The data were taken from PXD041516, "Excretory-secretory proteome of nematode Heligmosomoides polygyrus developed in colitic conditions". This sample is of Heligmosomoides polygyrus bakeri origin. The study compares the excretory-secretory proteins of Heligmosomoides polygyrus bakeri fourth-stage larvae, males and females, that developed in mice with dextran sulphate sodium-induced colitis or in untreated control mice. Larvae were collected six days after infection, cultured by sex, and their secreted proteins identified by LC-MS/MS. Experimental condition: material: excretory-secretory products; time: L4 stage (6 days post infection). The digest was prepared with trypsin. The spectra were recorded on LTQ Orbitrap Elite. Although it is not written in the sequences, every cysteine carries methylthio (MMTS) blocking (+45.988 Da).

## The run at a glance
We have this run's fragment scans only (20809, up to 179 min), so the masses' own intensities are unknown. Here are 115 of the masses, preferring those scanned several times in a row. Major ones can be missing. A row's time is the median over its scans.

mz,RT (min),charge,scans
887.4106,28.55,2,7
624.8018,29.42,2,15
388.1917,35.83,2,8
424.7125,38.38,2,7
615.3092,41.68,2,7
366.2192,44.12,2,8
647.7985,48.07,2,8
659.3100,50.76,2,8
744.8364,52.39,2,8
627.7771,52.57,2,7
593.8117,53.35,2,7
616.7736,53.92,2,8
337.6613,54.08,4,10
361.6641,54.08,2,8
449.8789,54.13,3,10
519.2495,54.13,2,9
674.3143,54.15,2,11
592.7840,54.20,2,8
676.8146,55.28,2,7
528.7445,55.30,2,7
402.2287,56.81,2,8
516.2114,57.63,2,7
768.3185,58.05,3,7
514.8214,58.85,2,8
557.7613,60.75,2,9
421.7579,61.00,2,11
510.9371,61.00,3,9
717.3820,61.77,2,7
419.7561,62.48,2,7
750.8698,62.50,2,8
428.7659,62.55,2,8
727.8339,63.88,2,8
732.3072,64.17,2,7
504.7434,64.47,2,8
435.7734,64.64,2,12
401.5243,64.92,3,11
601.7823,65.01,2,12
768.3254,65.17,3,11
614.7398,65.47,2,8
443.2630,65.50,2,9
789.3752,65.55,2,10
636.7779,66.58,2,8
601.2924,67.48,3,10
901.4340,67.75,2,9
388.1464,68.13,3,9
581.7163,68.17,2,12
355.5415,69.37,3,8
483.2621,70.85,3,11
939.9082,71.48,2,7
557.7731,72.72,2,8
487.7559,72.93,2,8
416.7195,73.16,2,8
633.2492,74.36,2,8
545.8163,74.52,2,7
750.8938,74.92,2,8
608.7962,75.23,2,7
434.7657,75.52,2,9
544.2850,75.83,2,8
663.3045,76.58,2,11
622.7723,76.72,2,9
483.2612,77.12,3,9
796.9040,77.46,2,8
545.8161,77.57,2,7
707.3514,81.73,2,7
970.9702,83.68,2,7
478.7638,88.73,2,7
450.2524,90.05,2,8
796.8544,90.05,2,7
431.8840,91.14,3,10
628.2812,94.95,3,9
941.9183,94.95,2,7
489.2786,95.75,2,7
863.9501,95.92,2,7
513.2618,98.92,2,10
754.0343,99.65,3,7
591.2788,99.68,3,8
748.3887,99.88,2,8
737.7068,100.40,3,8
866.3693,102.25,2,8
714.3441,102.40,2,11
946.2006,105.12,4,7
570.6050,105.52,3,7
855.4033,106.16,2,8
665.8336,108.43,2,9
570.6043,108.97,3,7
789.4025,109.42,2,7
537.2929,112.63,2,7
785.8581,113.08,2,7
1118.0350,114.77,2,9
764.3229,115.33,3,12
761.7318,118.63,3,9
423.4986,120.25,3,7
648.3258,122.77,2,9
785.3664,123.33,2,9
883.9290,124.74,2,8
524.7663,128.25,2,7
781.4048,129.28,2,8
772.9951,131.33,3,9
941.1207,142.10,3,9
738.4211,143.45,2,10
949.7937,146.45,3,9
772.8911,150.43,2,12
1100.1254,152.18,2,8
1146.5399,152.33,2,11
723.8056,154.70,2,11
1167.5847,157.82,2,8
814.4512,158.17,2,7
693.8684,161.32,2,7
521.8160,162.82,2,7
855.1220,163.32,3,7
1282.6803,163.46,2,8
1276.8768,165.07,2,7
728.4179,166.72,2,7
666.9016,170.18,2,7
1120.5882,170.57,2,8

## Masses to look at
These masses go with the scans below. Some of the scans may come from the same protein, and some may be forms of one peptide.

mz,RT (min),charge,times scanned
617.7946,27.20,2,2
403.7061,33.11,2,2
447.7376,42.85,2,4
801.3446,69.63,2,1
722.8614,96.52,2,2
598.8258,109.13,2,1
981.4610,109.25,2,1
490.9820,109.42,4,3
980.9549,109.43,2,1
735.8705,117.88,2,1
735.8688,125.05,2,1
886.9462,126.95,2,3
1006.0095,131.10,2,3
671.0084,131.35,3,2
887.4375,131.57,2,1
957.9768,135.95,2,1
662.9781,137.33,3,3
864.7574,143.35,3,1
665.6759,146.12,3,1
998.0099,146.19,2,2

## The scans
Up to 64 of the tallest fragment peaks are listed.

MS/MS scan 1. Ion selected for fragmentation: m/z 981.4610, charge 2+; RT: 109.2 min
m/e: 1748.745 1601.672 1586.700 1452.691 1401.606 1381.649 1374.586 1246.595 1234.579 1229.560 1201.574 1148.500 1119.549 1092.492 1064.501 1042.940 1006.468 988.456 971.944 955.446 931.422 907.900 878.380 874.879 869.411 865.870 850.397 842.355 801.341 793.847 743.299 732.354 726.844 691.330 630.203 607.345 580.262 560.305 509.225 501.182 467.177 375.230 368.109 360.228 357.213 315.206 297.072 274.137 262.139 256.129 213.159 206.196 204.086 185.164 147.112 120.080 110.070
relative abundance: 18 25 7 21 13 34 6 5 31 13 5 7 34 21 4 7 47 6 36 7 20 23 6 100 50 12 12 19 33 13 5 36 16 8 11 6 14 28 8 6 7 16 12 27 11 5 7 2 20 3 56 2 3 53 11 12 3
Rank 1: VIFCAFDIHHGDGQLDK via the M+1 peak (confidence 99%)
From: Lysozyme-1 (lys-1, G3C8W1)
Explained peaks: y1 (147.112) | y2 (262.139) | y3 (375.230) | y5 (560.305) | y7 (732.354) | y8 (869.411) | y9 (1006.468) | y10 (1119.549) | y11 (1234.579) | y12 (1381.649) | y12^2 (691.330) | y13 (1452.691) | y13^2 (726.844) | y14 (1601.672) | y14^2 (801.341) | y15 (1748.745) | y15^2 (874.879) | y16^2 (931.422) | b2 (213.159) | b3 (360.228) | b4 (509.225) | b5 (580.262) | b7 (842.355) | b8 (955.446) | b9 (1092.492) | b10 (1229.560) | b12 (1401.606) | b14 (1586.700) | b14^2 (793.847) | b15^2 (850.397) | b16^2 (907.900) | y3-H2O (357.213) | y9-H2O (988.456) | y15-H2O^2 (865.870) | a2 (185.164) | a9 (1064.501) | prec-H2O^2 (971.944) | internal FC (297.072) | internal FCA (368.109) | imm(H) (110.070) | imm(F) (120.080)

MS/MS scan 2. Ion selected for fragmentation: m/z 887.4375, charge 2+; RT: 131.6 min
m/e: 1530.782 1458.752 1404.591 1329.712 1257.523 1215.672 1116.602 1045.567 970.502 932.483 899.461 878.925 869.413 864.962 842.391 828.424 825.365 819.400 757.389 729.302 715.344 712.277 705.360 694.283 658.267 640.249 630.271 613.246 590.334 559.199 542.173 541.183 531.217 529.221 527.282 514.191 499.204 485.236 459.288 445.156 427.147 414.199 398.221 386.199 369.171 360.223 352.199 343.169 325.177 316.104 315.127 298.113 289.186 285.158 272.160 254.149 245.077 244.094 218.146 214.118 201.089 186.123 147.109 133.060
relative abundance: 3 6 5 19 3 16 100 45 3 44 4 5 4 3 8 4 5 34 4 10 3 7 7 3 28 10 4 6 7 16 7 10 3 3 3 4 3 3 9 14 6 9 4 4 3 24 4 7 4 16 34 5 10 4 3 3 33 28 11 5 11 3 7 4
Rank 1: DQ[Deamidated]AENVALINDMVAAAK (confidence 75%)
From: Lysozyme-1 (lys-1, G3C8W1), if the peptide is right
Explained peaks: y2 (218.146) | y3 (289.186) | y4 (360.223) | y5 (459.288) | y6 (590.334) | y7 (705.360) | y8 (819.400) | y9 (932.483) | y10 (1045.567) | y11 (1116.602) | y12 (1215.672) | y13 (1329.712) | y14 (1458.752) | b2 (245.077) | b4 (445.156) | b5 (559.199) | b6 (658.267) | b7 (729.302) | b8 (842.391) | y3-NH3 (272.160) | b4-H2O (427.147) | b5-H2O (541.183) | b5-NH3 (542.173) | b6-H2O (640.249) | b7-NH3 (712.277) | b8-NH3 (825.365) | a6 (630.271) | prec-NH3^2 (878.925) | internal NV-CO (186.123) | internal NV (214.118) | internal EN (244.094) | internal AEN (315.127) | internal AENV (414.199)

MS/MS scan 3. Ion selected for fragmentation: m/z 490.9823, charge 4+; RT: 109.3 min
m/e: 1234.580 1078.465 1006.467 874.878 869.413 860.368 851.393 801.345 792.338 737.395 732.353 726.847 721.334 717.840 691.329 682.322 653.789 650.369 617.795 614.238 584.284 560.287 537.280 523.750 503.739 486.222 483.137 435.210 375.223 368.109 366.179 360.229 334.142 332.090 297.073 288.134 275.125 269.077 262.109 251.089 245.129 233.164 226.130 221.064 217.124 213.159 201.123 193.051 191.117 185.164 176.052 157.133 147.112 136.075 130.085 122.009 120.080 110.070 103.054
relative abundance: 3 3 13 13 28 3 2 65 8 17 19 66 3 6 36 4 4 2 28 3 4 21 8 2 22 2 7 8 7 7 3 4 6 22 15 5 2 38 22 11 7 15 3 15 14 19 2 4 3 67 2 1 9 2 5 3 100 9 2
Rank 1: VIFCAFDIHHGDGQLDK (confidence 99%)
From: Lysozyme-1 (lys-1, G3C8W1)
Explained peaks: y1 (147.112) | y3 (375.223) | y7 (732.353) | y8 (869.413) | y8^2 (435.210) | y9 (1006.467) | y9^2 (503.739) | y11 (1234.580) | y11^2 (617.795) | y12^2 (691.329) | y13^2 (726.847) | y14^2 (801.345) | y15^2 (874.878) | b2 (213.159) | b3 (360.229) | y1-NH3 (130.085) | y8-H2O (851.393) | y12-H2O^2 (682.322) | y13-H2O^2 (717.840) | y14-H2O^2 (792.338) | a2 (185.164) | internal FC-CO (269.077) | internal HH (275.125) | internal FC (297.073) | internal AFD (334.142) | internal DIH (366.179) | internal FCA (368.109) | internal CAFD (483.137) | imm(H) (110.070) | imm(F) (120.080)

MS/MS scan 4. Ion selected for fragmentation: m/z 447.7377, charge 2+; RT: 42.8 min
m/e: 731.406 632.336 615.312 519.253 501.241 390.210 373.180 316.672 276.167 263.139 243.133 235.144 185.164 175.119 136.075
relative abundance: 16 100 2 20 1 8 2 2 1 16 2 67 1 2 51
Rank 1: YVLENTR (confidence 99%)
From: Lysozyme-1 (lys-1, G3C8W1)
Explained peaks: y1 (175.119) | y2 (276.167) | y3 (390.210) | y4 (519.253) | y5 (632.336) | y5^2 (316.672) | y6 (731.406) | b2 (263.139) | y3-NH3 (373.180) | y4-H2O (501.241) | y5-NH3 (615.312) | a2 (235.144) | internal LE (243.133) | imm(Y) (136.075)

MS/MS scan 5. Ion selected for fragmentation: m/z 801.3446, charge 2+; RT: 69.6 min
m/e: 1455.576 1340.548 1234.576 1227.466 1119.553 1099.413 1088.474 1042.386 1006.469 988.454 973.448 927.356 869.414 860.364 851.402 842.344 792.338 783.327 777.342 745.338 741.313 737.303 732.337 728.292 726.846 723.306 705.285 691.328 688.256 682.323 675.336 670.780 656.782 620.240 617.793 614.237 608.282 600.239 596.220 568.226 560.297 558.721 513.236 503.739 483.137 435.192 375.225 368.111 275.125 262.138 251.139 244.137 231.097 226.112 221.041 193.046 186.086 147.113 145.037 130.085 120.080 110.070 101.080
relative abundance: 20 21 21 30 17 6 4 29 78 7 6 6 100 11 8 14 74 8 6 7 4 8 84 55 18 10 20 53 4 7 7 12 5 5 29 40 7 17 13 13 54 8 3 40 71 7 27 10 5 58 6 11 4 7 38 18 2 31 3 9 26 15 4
Relative to scan 3, this peptide measures about 359.23 Da lighter. Shared peaks include that scan's y3, y8, y9, y9^2, y11, y11^2, y12^2 and y13^2.
Rank 1: CAFDIHHGDGQLDK (confidence 99%)
From: Lysozyme-1 (lys-1, G3C8W1)
Explained peaks: y1 (147.113) | y2 (262.138) | y3 (375.225) | y6 (675.336) | y8 (869.414) | y9 (1006.469) | y9^2 (503.739) | y10 (1119.553) | y11 (1234.576) | y11^2 (617.793) | y12^2 (691.328) | y13^2 (726.846) | b2 (221.041) | b3 (368.111) | b4 (483.137) | b5 (596.220) | b8 (927.356) | b9 (1042.386) | b10 (1099.413) | b11 (1227.466) | b11^2 (614.237) | b12 (1340.548) | b12^2 (670.780) | b13 (1455.576) | b13^2 (728.292) | y1-NH3 (130.085) | y8-H2O (851.402) | y9-H2O (988.454) | y12-H2O^2 (682.323) | a2 (193.046) | a5 (568.226) | prec-H2O^2 (792.338) | internal GQ (186.086) | internal HH (275.125) | imm(H) (110.070) | imm(F) (120.080)

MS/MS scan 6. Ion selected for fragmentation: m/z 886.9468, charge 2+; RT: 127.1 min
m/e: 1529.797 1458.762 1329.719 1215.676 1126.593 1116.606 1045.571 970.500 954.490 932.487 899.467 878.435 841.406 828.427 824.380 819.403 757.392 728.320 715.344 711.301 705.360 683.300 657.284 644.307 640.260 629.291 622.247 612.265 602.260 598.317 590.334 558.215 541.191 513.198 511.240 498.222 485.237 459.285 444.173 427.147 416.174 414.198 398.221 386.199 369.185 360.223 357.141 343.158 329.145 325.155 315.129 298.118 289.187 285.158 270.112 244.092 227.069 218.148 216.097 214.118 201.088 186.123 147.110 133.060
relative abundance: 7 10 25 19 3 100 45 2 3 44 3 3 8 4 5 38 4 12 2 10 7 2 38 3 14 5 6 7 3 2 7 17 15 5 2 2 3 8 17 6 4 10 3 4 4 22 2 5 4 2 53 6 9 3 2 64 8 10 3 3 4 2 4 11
Rank 1: DQAENVALINDMVAAAK (confidence 99%)
From: Lysozyme-1 (lys-1, G3C8W1)
Explained peaks: y2 (218.148) | y3 (289.187) | y4 (360.223) | y6 (590.334) | y7 (705.360) | y8 (819.403) | y9 (932.487) | y10 (1045.571) | y11 (1116.606) | y12 (1215.676) | y13 (1329.719) | y14 (1458.762) | y15 (1529.797) | b2 (244.092) | b3 (315.129) | b4 (444.173) | b5 (558.215) | b6 (657.284) | b7 (728.320) | b8 (841.406) | b9 (954.490) | b2-NH3 (227.069) | b4-NH3 (427.147) | b5-NH3 (541.191) | b6-NH3 (640.260) | b7-NH3 (711.301) | b8-NH3 (824.380) | a2 (216.097) | a4 (416.174) | a6 (629.291) | prec-NH3^2 (878.435) | internal NV-CO (186.123) | internal AE (201.088) | internal NV (214.118) | internal NVA (285.158) | internal QAE (329.145) | internal ENV (343.158) | internal AENV (414.198)

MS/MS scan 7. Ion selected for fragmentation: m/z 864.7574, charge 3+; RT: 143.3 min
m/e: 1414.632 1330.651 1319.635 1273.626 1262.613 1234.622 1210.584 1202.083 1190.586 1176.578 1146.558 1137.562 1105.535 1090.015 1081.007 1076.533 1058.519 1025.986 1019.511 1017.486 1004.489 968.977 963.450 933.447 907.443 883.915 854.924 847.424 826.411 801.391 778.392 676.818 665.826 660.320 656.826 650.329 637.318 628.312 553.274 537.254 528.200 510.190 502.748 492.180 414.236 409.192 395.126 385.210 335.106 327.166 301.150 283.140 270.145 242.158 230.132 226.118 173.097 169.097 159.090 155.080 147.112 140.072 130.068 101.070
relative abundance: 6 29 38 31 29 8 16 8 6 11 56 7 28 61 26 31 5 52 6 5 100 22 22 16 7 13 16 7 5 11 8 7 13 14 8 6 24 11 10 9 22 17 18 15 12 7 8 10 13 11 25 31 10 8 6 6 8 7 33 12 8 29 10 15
Rank 1: ATQLQNAVDLWGPATPEQLQCLK plus a sodium ion in place of a proton (+21.982 Da), site not determined (confidence 90%)
From: Lysozyme-1 (lys-1, G3C8W1)
Explained peaks: y1 (147.112) | y3 (409.192) | y4 (537.254) | y5 (650.329) | y6 (778.392) | y7 (907.443) | y8 (1004.489) | y8^2 (502.748) | y9 (1105.535) | y9^2 (553.274) | y10 (1176.578) | y11 (1273.626) | y11^2 (637.318) | y12 (1330.651) | y12^2 (665.826) | y15^2 (883.915) | y16^2 (933.447) | y17^2 (968.977) | y18^2 (1025.986) | y19^2 (1090.015) | y20^2 (1146.558) | y21^2 (1210.584) | b3 (301.150) | b4 (414.236) | b9 (963.450) | b10 (1076.533) | b11 (1262.613) | b12 (1319.635) | y11-H2O^2 (628.312) | y12-H2O^2 (656.826) | y18-NH3^2 (1017.486) | y19-H2O^2 (1081.007) | y20-H2O^2 (1137.562) | y21-NH3^2 (1202.083) | b2-H2O (155.080) | b3-H2O (283.140) | b10-H2O (1058.519) | a11 (1234.622) | internal PA (169.097) | internal GPA (226.118) | internal PAT (270.145) | internal GPAT (327.166) | imm(Q) (101.070) | imm(W) (159.090)

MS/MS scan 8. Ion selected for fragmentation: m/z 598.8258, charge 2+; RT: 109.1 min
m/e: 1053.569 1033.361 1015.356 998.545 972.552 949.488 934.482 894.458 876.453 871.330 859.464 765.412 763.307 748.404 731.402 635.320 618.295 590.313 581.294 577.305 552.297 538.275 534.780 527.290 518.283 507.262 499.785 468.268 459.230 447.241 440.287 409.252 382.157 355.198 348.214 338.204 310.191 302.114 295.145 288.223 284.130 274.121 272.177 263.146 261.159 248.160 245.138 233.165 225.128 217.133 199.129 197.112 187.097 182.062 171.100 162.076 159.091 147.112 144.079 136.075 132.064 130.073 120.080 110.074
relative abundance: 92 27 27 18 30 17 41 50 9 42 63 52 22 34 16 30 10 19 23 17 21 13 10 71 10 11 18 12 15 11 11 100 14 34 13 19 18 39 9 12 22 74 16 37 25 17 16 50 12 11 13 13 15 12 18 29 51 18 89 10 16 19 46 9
Rank 1: FLWIQVM[Oxidation]NK via the M+2 peak (confidence 80%)
From: Lysozyme-1 (lys-1, G3C8W1), if the peptide is right
Explained peaks: y1 (147.112) | y4 (507.262) | y5 (635.320) | y6 (748.404) | b2 (261.159) | b3 (447.241) | b7 (934.482) | y5-NH3 (618.295) | y7-NH3^2 (459.230) | a2 (233.165) | imm(F) (120.080) | imm(W) (159.091)

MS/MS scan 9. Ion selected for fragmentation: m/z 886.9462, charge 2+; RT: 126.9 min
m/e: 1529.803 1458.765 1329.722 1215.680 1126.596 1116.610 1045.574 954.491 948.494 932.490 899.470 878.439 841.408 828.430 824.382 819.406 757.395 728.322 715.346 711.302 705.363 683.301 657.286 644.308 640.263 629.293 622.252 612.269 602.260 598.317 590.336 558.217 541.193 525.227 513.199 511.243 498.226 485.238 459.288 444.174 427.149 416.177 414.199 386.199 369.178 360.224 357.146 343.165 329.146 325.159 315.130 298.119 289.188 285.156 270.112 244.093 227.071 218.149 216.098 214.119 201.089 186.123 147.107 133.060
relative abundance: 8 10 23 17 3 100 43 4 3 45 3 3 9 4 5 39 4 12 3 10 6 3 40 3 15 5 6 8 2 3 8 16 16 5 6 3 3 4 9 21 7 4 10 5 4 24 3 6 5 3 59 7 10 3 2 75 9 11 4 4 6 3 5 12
Same precursor as scan 6 and at about the same time. Recurring here: that scan's y8, y9, y10, y11, y12, y13, y14 and y15.
Rank 1: DQAENVALINDMVAAAK (confidence 99%)
From: Lysozyme-1 (lys-1, G3C8W1)
Explained peaks: y2 (218.149) | y3 (289.188) | y4 (360.224) | y6 (590.336) | y7 (705.363) | y8 (819.406) | y9 (932.490) | y10 (1045.574) | y11 (1116.610) | y12 (1215.680) | y13 (1329.722) | y14 (1458.765) | y15 (1529.803) | b2 (244.093) | b3 (315.130) | b4 (444.174) | b5 (558.217) | b6 (657.286) | b7 (728.322) | b8 (841.408) | b9 (954.491) | b4-NH3 (427.149) | b5-NH3 (541.193) | b6-NH3 (640.263) | b7-NH3 (711.302) | b8-NH3 (824.382) | a2 (216.098) | a4 (416.177) | a6 (629.293) | prec-NH3^2 (878.439) | internal NV-CO (186.123) | internal AE (201.089) | internal NV (214.119) | internal NVA (285.156) | internal QAE (329.146) | internal AENV (414.199)

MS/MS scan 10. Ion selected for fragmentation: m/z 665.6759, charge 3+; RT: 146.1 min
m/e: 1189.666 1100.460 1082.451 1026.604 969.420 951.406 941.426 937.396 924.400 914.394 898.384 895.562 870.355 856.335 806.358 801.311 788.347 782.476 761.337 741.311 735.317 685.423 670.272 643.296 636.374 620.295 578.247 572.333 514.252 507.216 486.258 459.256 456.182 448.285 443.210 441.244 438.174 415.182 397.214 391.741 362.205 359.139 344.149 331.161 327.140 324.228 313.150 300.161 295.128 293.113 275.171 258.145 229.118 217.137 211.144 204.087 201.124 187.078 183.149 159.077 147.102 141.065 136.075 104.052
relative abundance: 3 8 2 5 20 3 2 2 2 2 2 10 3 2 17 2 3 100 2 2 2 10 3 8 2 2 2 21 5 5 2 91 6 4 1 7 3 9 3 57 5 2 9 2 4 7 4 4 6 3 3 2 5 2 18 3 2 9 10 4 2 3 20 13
Rank 1: ADLDVEYYMLPLIPSQK (confidence 99%)
From: Lysozyme-1 (lys-1, G3C8W1)
Explained peaks: y2 (275.171) | y3 (362.205) | y4 (459.256) | y6 (685.423) | y7 (782.476) | y7^2 (391.741) | y8 (895.562) | y8^2 (448.285) | y9 (1026.604) | y10 (1189.666) | b4 (415.182) | b5 (514.252) | b6 (643.296) | b7 (806.358) | b8 (969.420) | b9 (1100.460) | y2-NH3 (258.145) | y4-H2O (441.244) | b7-H2O (788.347) | b8-H2O (951.406) | b9-H2O (1082.451) | a2 (159.077) | a5 (486.258) | a8 (941.426) | internal LP-CO (183.149) | internal DL-CO (201.124) | internal LP (211.144) | internal DL (229.118) | internal EY (293.113) | internal PSQ (313.150) | internal LPL (324.228) | internal PLIPSQ (636.374) | imm(M) (104.052) | imm(Y) (136.075)

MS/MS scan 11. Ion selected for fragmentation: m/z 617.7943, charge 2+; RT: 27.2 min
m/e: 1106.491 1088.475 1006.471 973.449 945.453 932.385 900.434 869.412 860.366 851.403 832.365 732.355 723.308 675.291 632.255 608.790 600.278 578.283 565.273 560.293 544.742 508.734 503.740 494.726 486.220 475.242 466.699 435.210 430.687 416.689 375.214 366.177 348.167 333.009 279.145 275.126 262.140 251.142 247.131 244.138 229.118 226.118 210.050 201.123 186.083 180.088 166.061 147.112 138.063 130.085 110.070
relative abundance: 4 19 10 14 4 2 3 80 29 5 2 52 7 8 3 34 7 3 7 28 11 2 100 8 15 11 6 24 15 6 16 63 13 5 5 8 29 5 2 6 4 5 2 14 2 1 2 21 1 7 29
Relative to scan 5, the neutral mass is about 367.10 Da lighter. The peaks in common include that scan's y1, y2, y8, y9 and y9^2. Moved by the same mass, divided by the ion's charge: scan 5's b5 to 229.118 (b2 here), b9 to 675.291 (b6 here), b11 to 860.366 (b8 here), b11^2 to 430.687 (b8^2 here), b12 to 973.449 (b9 here).
Rank 1: DIHHGDGQLDK (confidence 99%)
From: Lysozyme-1 (lys-1, G3C8W1)
Explained peaks: y1 (147.112) | y2 (262.140) | y7 (732.355) | y8 (869.412) | y8^2 (435.210) | y9 (1006.471) | y9^2 (503.740) | b2 (229.118) | b3 (366.177) | b6 (675.291) | b8 (860.366) | b8^2 (430.687) | b9 (973.449) | b10 (1088.475) | b10^2 (544.742) | y1-NH3 (130.085) | y8-H2O (851.403) | b3-H2O (348.167) | a2 (201.123) | a8 (832.365) | a9 (945.453) | prec-H2O^2 (608.790) | internal HH-CO (247.131) | internal HH (275.126) | imm(H) (110.070)

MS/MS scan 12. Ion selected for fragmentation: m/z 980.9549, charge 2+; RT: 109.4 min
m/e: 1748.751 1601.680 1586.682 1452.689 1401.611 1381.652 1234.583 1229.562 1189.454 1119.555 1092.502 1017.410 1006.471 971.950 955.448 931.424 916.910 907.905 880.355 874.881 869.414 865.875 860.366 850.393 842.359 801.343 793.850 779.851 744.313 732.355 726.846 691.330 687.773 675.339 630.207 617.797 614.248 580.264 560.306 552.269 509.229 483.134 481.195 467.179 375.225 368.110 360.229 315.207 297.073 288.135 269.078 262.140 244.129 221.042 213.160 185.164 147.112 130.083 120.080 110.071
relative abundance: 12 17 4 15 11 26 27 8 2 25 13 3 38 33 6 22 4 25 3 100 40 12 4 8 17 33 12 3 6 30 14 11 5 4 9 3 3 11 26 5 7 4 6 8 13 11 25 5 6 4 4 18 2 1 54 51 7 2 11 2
Same neutral mass as scan 3, at another charge and at about the same time. Shared peaks include scan 3's y8, y9, y11, y11^2, y12^2, y13^2, y14^2 and y15^2.
Rank 1: VIFCAFDIHHGDGQLDK (confidence 99%)
From: Lysozyme-1 (lys-1, G3C8W1)
Explained peaks: y1 (147.112) | y2 (262.140) | y3 (375.225) | y5 (560.306) | y6 (675.339) | y7 (732.355) | y8 (869.414) | y9 (1006.471) | y10 (1119.555) | y11 (1234.583) | y11^2 (617.797) | y12 (1381.652) | y12^2 (691.330) | y13 (1452.689) | y13^2 (726.846) | y14 (1601.680) | y14^2 (801.343) | y15 (1748.751) | y15^2 (874.881) | y16^2 (931.424) | b2 (213.160) | b3 (360.229) | b4 (509.229) | b5 (580.264) | b7 (842.359) | b8 (955.448) | b9 (1092.502) | b10 (1229.562) | b12 (1401.611) | b14 (1586.682) | b14^2 (793.850) | b15^2 (850.393) | b16^2 (907.905) | y2-H2O (244.129) | y15-H2O^2 (865.875) | a2 (185.164) | a5 (552.269) | prec-H2O^2 (971.950) | internal CA (221.042) | internal FC-CO (269.078) | internal FC (297.073) | internal FCA (368.110) | internal IFCA (481.195) | internal CAFD (483.134) | imm(H) (110.071) | imm(F) (120.080)

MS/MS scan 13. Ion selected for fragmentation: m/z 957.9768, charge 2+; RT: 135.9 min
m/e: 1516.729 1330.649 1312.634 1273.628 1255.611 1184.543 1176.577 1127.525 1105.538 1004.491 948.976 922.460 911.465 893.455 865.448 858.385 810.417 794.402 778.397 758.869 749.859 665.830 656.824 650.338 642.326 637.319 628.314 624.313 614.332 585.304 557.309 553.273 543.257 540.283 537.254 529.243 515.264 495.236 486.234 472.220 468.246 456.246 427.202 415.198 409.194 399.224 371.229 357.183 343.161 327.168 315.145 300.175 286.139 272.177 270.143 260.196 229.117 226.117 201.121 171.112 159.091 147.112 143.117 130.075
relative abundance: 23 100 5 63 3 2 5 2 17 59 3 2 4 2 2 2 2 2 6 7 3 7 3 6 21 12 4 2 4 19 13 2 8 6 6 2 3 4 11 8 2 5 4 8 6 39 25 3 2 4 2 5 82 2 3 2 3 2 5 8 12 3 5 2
Compared with scan 7, this peptide measures about 677.31 Da lighter. Recurring here: scan 7's y8, y9, y9^2, y10, y11, y11^2, y12 and y12^2. Moved by the same mass: scan 7's b9 to 286.139 (b3 here), b10 to 399.224 (b4 here), b11 to 585.304 (b5 here), b12 to 642.326 (b6 here).
Rank 1: AVDLWGPATPEQLQCLK (confidence 99%)
From: Lysozyme-1 (lys-1, G3C8W1)
Explained peaks: y1 (147.112) | y2 (260.196) | y3 (409.194) | y4 (537.254) | y5 (650.338) | y6 (778.397) | y8 (1004.491) | y9 (1105.538) | y9^2 (553.273) | y10 (1176.577) | y11 (1273.628) | y11^2 (637.319) | y12 (1330.649) | y12^2 (665.830) | y13 (1516.729) | y13^2 (758.869) | y16^2 (922.460) | b2 (171.112) | b3 (286.139) | b4 (399.224) | b5 (585.304) | b6 (642.326) | b8 (810.417) | b9 (911.465) | y11-H2O (1255.611) | y11-H2O^2 (628.314) | y12-H2O (1312.634) | y12-H2O^2 (656.824) | y13-H2O^2 (749.859) | b6-H2O (624.313) | b9-H2O (893.455) | a2 (143.117) | a4 (371.229) | a5 (557.309) | a6 (614.332) | prec-H2O^2 (948.976) | internal GPA (226.117) | internal DL (229.117) | internal PAT (270.143) | internal GPAT (327.168) | internal DLW (415.198) | internal PEQL (468.246) | internal DLWG (472.220) | imm(W) (159.091)

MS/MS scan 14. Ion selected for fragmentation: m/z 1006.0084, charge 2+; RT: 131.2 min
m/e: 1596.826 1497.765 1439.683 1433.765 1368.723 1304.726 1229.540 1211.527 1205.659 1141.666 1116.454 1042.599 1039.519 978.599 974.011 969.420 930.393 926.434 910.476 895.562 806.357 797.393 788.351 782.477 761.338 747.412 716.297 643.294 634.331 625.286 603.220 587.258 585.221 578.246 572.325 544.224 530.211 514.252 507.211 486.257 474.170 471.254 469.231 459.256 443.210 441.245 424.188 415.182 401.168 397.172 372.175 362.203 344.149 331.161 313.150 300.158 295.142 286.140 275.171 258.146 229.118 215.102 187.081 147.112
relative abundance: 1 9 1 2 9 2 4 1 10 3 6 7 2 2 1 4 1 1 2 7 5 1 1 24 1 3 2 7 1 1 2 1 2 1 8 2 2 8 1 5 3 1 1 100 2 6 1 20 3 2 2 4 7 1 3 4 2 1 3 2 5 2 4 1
Against scan 10, the neutral mass is about 16.00 Da heavier. Recurring here: scan 10's b6, b7, b8, y2, y3, y4, y7 and y8. Moved by the same mass: scan 10's b9 to 1116.454, y9 to 1042.599, y10 to 1205.659.
Rank 1: ADLDVEYYM[Oxidation]LPLIPSQK (confidence 99%)
From: Lysozyme-1 (lys-1, G3C8W1)
Explained peaks: y1 (147.112) | y2 (275.171) | y3 (362.203) | y4 (459.256) | y7 (782.477) | y8 (895.562) | y9 (1042.599) | y10 (1205.659) | y11 (1368.723) | y12 (1497.765) | y13 (1596.826) | b3 (300.158) | b4 (415.182) | b5 (514.252) | b6 (643.294) | b7 (806.357) | b8 (969.420) | b9 (1116.454) | b10 (1229.540) | b12 (1439.683) | y2-NH3 (258.146) | y4-H2O (441.245) | y9-CH4SO (978.599) | y10-CH4SO (1141.666) | y11-CH4SO (1304.726) | y12-CH4SO (1433.765) | b4-H2O (397.172) | b6-H2O (625.286) | b7-H2O (788.351) | b10-H2O (1211.527) | a5 (486.257) | prec-CH4SO^2 (974.011) | internal DV (215.102) | internal DL (229.118) | internal PSQ-H2O (295.142) | internal PSQ (313.150) | internal YM[Oxidation]L (424.188) | internal YYM[Oxidation] (474.170) | internal DVEY (507.211) | internal YYM[Oxidation]L (587.258)

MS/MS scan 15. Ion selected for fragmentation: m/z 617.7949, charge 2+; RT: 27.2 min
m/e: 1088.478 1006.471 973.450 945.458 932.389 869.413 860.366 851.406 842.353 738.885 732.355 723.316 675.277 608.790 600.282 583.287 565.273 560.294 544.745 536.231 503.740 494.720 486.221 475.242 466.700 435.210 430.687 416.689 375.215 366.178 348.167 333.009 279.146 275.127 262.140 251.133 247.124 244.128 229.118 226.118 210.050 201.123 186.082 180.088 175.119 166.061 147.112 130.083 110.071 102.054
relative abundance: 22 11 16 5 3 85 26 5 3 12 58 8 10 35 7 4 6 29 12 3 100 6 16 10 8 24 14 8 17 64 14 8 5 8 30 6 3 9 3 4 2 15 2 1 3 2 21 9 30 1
Same precursor as scan 11 and at about the same time. Shared peaks include that scan's b10^2, y1, y2, y7, y8, y8^2, y9 and y9^2.
Rank 1: DIHHGDGQLDK (confidence 99%)
From: Lysozyme-1 (lys-1, G3C8W1)
Explained peaks: y1 (147.112) | y2 (262.140) | y7 (732.355) | y8 (869.413) | y8^2 (435.210) | y9 (1006.471) | y9^2 (503.740) | b2 (229.118) | b3 (366.178) | b8 (860.366) | b8^2 (430.687) | b9 (973.450) | b10 (1088.478) | b10^2 (544.745) | y2-H2O (244.128) | y8-H2O (851.406) | b3-H2O (348.167) | b8-H2O (842.353) | b10-NH3^2 (536.231) | a2 (201.123) | a9 (945.458) | prec-H2O^2 (608.790) | internal HH (275.127) | imm(H) (110.071)

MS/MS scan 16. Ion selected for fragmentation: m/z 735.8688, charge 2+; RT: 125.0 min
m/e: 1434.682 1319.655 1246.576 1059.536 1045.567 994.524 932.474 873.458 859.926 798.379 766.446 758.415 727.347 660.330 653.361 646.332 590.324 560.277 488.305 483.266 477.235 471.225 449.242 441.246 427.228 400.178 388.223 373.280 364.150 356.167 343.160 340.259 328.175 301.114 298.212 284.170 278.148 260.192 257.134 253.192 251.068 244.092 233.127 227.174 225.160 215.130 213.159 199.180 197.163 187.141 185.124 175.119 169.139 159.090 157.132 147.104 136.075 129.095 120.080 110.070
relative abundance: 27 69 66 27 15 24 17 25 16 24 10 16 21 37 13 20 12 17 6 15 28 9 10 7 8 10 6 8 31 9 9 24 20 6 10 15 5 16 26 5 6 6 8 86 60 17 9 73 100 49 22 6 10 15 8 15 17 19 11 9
Rank 1: [Delta:H(2)C(2)]-VVYDGLASGGFTMK (confidence 40%)
From: Lysozyme-1 (lys-1, G3C8W1), if the peptide is right
Explained peaks: y2 (278.148) | y7 (727.347) | y8 (798.379) | y12 (1246.576) | b2 (225.160) | b3 (388.223) | b5 (560.277) | a2 (197.163) | imm(F) (120.080) | imm(Y) (136.075)

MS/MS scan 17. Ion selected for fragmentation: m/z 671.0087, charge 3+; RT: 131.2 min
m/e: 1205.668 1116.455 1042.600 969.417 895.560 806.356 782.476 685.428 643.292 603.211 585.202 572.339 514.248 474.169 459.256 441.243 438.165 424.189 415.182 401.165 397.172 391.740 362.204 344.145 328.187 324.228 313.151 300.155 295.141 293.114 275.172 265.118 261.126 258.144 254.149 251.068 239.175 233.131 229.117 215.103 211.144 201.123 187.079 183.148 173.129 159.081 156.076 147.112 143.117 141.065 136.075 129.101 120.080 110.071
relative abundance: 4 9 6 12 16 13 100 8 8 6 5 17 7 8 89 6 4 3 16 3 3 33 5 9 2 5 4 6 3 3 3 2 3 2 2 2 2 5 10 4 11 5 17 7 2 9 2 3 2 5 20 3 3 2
Same neutral mass as scan 14, at another charge and at about the same time. Shared peaks include scan 14's y1, y2, y3, y4, y7, y8, y9 and y10.
Rank 1: ADLDVEYYM[Oxidation]LPLIPSQK (confidence 99%)
From: Lysozyme-1 (lys-1, G3C8W1)
Explained peaks: y1 (147.112) | y2 (275.172) | y3 (362.204) | y4 (459.256) | y5 (572.339) | y6 (685.428) | y7 (782.476) | y7^2 (391.740) | y8 (895.560) | y9 (1042.600) | y10 (1205.668) | b3 (300.155) | b4 (415.182) | b5 (514.248) | b6 (643.292) | b7 (806.356) | b8 (969.417) | b9 (1116.455) | y1-H2O (129.101) | y2-NH3 (258.144) | y4-H2O (441.243) | b4-H2O (397.172) | internal LP-CO (183.148) | internal DL-CO (201.123) | internal LP (211.144) | internal DV (215.103) | internal DL (229.117) | internal M[Oxidation]L-CO (233.131) | internal M[Oxidation]L (261.126) | internal EY-CO (265.118) | internal EY (293.114) | internal PSQ-H2O (295.141) | internal PSQ (313.151) | internal LPL (324.228) | internal LDV (328.187) | internal DLD (344.145) | internal YM[Oxidation]L (424.189) | internal YYM[Oxidation] (474.169) | internal EYYM[Oxidation] (603.211) | imm(Y) (136.075)

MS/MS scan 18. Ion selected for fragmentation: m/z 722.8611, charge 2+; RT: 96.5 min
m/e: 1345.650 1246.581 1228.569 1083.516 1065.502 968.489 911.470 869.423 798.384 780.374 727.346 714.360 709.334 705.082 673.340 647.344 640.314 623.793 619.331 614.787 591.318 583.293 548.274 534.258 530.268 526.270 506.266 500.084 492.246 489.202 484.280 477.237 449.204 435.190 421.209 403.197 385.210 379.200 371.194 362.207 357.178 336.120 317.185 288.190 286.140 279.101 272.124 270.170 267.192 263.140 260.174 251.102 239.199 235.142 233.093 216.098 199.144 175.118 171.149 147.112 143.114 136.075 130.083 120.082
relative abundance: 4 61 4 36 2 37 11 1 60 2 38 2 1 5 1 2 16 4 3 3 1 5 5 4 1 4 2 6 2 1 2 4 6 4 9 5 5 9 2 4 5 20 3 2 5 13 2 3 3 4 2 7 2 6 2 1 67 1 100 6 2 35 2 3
Rank 1: VVYDGLASGGFTMK (confidence 99%)
From: Lysozyme-1 (lys-1, G3C8W1)
Explained peaks: y1 (147.112) | y3 (379.200) | y4 (526.270) | y5 (583.293) | y6 (640.314) | y7 (727.346) | y8 (798.384) | y9 (911.470) | y10 (968.489) | y11 (1083.516) | y12 (1246.581) | y12^2 (623.793) | y13 (1345.650) | b2 (199.144) | b3 (362.207) | b4 (477.237) | b5 (534.258) | b6 (647.344) | y7-H2O (709.334) | y8-H2O (780.374) | y11-H2O (1065.502) | y12-H2O (1228.569) | y12-H2O^2 (614.787) | a2 (171.149) | internal ASG (216.098) | internal YD-CO (251.102) | internal VY (263.140) | internal YD (279.101) | internal DGL (286.140) | internal YDG (336.120) | internal DGLA (357.178) | internal VYDG (435.190) | internal YDGL (449.204) | imm(F) (120.082) | imm(Y) (136.075)

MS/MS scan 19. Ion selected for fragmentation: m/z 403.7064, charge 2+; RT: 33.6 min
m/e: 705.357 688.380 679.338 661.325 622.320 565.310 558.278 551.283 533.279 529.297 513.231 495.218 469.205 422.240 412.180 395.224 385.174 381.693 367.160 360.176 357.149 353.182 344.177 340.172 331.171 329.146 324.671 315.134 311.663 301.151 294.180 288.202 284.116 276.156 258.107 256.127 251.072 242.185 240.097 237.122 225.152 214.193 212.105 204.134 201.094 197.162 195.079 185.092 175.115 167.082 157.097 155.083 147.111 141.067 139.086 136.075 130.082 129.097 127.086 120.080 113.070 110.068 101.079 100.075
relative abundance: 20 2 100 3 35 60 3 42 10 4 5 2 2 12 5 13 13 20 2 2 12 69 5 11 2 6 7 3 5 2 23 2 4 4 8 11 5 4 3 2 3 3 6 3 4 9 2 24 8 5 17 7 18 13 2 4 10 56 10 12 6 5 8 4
Rank 1: [Delta:H(2)C(2)]-TGAEQFK (confidence 75%)
From: Lysozyme-1 (lys-1, G3C8W1), if the peptide is right
Explained peaks: y1 (147.111) | y2 (294.180) | y3 (422.240) | y4 (551.283) | y5 (622.320) | y5^2 (311.663) | y6 (679.338) | y6^2 (340.172) | b2 (185.092) | b3 (256.127) | b4 (385.174) | b5 (513.231) | y4-H2O (533.279) | y6-H2O (661.325) | y6-H2O^2 (331.171) | b2-H2O (167.082) | b4-H2O (367.160) | b5-H2O (495.218) | a1 (100.075) | a2 (157.097) | internal EQ-H2O (240.097) | internal EQ (258.107) | internal AEQ (329.146) | imm(F) (120.080)

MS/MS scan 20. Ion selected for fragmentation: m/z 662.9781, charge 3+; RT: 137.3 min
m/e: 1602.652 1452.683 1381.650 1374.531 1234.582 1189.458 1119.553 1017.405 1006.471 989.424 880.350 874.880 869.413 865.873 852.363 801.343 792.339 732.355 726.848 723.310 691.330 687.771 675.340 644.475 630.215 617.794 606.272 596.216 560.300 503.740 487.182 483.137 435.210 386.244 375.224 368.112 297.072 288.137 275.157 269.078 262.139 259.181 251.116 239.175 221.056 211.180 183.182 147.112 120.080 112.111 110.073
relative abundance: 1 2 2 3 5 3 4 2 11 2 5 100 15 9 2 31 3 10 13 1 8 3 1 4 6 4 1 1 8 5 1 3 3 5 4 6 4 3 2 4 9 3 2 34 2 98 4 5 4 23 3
Relative to scan 3, the neutral mass is about 26.01 Da heavier. Recurring here: that scan's y9, y9^2, y11, y11^2, y12^2, y13^2, y14^2 and y15^2. Moved by the same mass: that scan's b2 to 239.175, b3 to 386.244.
Rank 1: [Delta:H(2)C(2)]-VIFCAFDIHHGDGQLDK (confidence 80%)
From: Lysozyme-1 (lys-1, G3C8W1), if the peptide is right
Explained peaks: y1 (147.112) | y2 (262.139) | y3 (375.224) | y5 (560.300) | y7 (732.355) | y8 (869.413) | y8^2 (435.210) | y9 (1006.471) | y9^2 (503.740) | y10 (1119.553) | y11 (1234.582) | y11^2 (617.794) | y12 (1381.650) | y12^2 (691.330) | y13 (1452.683) | y13^2 (726.848) | y14^2 (801.343) | y15^2 (874.880) | b2 (239.175) | b3 (386.244) | b5 (606.272) | y14-H2O^2 (792.339) | y15-H2O^2 (865.873) | a2 (211.180) | internal FC-CO (269.078) | internal FC (297.072) | internal FCA (368.112) | internal CAFD (483.137) | imm(H) (110.073) | imm(F) (120.080)

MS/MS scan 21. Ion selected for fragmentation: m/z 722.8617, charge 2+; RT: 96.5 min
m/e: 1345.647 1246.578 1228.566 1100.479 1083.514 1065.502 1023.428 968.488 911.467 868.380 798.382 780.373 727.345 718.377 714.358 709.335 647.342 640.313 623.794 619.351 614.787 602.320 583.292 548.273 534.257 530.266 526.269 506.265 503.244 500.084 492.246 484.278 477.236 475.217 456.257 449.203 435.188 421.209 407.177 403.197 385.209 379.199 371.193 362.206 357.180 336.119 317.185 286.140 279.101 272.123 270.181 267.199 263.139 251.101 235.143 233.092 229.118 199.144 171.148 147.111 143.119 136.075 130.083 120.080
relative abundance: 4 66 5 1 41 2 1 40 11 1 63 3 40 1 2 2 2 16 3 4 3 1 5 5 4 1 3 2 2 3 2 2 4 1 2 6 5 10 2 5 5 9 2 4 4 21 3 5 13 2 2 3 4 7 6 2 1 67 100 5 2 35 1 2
Same precursor as scan 18 and at about the same time. The peaks in common include that scan's y7, y8, y9, y10, y11, y12, y12^2 and y13.
Rank 1: VVYDGLASGGFTMK (confidence 99%)
From: Lysozyme-1 (lys-1, G3C8W1)
Explained peaks: y1 (147.111) | y3 (379.199) | y4 (526.269) | y5 (583.292) | y6 (640.313) | y7 (727.345) | y8 (798.382) | y9 (911.467) | y10 (968.488) | y11 (1083.514) | y12 (1246.578) | y12^2 (623.794) | y13 (1345.647) | b2 (199.144) | b3 (362.206) | b4 (477.236) | b5 (534.257) | b6 (647.342) | b7 (718.377) | y7-H2O (709.335) | y8-H2O (780.373) | y11-H2O (1065.502) | y12-H2O (1228.566) | y12-H2O^2 (614.787) | a2 (171.148) | a5 (506.265) | internal VY-CO (235.143) | internal VY (263.139) | internal DGL (286.140) | internal YDG (336.119) | internal DGLA (357.180) | internal VYDG (435.188) | internal YDGL (449.203) | imm(F) (120.080) | imm(Y) (136.075)

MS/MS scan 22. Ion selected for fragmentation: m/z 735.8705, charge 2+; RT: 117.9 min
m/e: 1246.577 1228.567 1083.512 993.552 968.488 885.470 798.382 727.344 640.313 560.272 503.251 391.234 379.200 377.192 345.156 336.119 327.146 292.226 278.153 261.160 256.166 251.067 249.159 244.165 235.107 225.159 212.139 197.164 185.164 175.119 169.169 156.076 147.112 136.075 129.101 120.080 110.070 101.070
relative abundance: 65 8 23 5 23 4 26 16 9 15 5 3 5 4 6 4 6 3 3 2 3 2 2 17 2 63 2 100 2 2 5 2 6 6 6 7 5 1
Against scan 21, this peptide measures about 26.02 Da heavier. Recurring here: that scan's y1, y3, y6, y7, y8, y10, y11 and y12. Moved by the same mass: scan 21's b2 to 225.159, b4 to 503.251, b5 to 560.272.
Rank 1: [Delta:H(2)C(2)]-VVYDGLASGGFTMK (confidence 75%)
From: Lysozyme-1 (lys-1, G3C8W1), if the peptide is right
Explained peaks: y1 (147.112) | y2 (278.153) | y3 (379.200) | y6 (640.313) | y7 (727.344) | y8 (798.382) | y10 (968.488) | y11 (1083.512) | y12 (1246.577) | b2 (225.159) | b4 (503.251) | b5 (560.272) | y1-H2O (129.101) | y12-H2O (1228.567) | a2 (197.164) | internal YDG (336.119) | imm(F) (120.080) | imm(Y) (136.075)

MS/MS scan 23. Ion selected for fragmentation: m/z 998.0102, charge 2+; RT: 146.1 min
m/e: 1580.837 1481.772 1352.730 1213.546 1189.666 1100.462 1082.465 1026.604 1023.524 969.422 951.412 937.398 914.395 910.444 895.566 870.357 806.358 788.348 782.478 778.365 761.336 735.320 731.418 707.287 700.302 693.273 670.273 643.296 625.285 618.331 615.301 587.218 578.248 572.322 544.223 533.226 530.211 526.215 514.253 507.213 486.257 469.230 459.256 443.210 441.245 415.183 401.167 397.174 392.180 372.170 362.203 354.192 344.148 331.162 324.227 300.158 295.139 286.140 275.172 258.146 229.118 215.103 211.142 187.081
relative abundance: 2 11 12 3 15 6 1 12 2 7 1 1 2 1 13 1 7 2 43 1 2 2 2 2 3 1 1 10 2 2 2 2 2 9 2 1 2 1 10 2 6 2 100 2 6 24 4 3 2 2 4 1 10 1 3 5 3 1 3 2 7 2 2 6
The same neutral mass as scan 10, in a different charge state and at about the same time. The peaks in common include scan 10's b9, y2, y3, y4, y7, y8, y9 and y10.
Rank 1: ADLDVEYYMLPLIPSQK (confidence 99%)
From: Lysozyme-1 (lys-1, G3C8W1)
Explained peaks: y2 (275.172) | y3 (362.203) | y4 (459.256) | y7 (782.478) | y8 (895.566) | y9 (1026.604) | y10 (1189.666) | y11 (1352.730) | y12 (1481.772) | y13 (1580.837) | b3 (300.158) | b4 (415.183) | b5 (514.253) | b6 (643.296) | b7 (806.358) | b8 (969.422) | b9 (1100.462) | b10 (1213.546) | y2-NH3 (258.146) | y4-H2O (441.245) | b4-H2O (397.174) | b6-H2O (625.285) | b7-H2O (788.348) | b8-H2O (951.412) | a5 (486.257) | a6 (615.301) | a7 (778.365) | internal DV (215.103) | internal DL (229.118) | internal LPL (324.227) | internal DLD (344.148) | internal VEY (392.180) | internal DVEY (507.213) | internal EYYM (587.218)

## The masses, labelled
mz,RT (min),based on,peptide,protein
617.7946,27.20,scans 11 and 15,DIHHGDGQLDK,lys-1
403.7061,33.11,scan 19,[Delta:H(2)C(2)]-TGAEQFK (uncertain),"lys-1, if the peptide is right"
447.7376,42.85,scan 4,YVLENTR,lys-1
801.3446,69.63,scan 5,CAFDIHHGDGQLDK,lys-1
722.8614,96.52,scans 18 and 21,VVYDGLASGGFTMK,lys-1
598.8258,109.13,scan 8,FLWIQVM[Oxidation]NK via the M+2 peak (uncertain),"lys-1, if the peptide is right"
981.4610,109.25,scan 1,VIFCAFDIHHGDGQLDK via the M+1 peak,lys-1
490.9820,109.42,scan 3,VIFCAFDIHHGDGQLDK,lys-1
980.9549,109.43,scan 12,VIFCAFDIHHGDGQLDK,lys-1
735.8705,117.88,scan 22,[Delta:H(2)C(2)]-VVYDGLASGGFTMK (uncertain),"lys-1, if the peptide is right"
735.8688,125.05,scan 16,[Delta:H(2)C(2)]-VVYDGLASGGFTMK (only a guess),"lys-1, if the peptide is right"
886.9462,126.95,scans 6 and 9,DQAENVALINDMVAAAK,lys-1
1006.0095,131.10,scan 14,ADLDVEYYM[Oxidation]LPLIPSQK,lys-1
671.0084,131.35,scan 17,ADLDVEYYM[Oxidation]LPLIPSQK,lys-1
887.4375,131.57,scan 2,DQ[Deamidated]AENVALINDMVAAAK (uncertain),"lys-1, if the peptide is right"
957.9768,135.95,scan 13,AVDLWGPATPEQLQCLK,lys-1
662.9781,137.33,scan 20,[Delta:H(2)C(2)]-VIFCAFDIHHGDGQLDK (uncertain),"lys-1, if the peptide is right"
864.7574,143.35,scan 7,ATQLQNAVDLWGPATPEQLQCLK + a sodium ion in place of a proton (+21.982 Da) (site open),lys-1
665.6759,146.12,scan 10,ADLDVEYYMLPLIPSQK,lys-1
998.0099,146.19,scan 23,ADLDVEYYMLPLIPSQK,lys-1

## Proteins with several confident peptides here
- Scans 1, 3, 4, 5, 6, 7, 9, 10, 11, 12, 13, 14, 15, 17, 18, 21 and 23: 9 peptides of Lysozyme-1 (lys-1, G3C8W1). These scans cover residues 23-45, 52-75, 80-96, 104-117 and 132-148 of its 233 residues. Scans 2, 8, 16, 19, 20 and 22 may belong here too.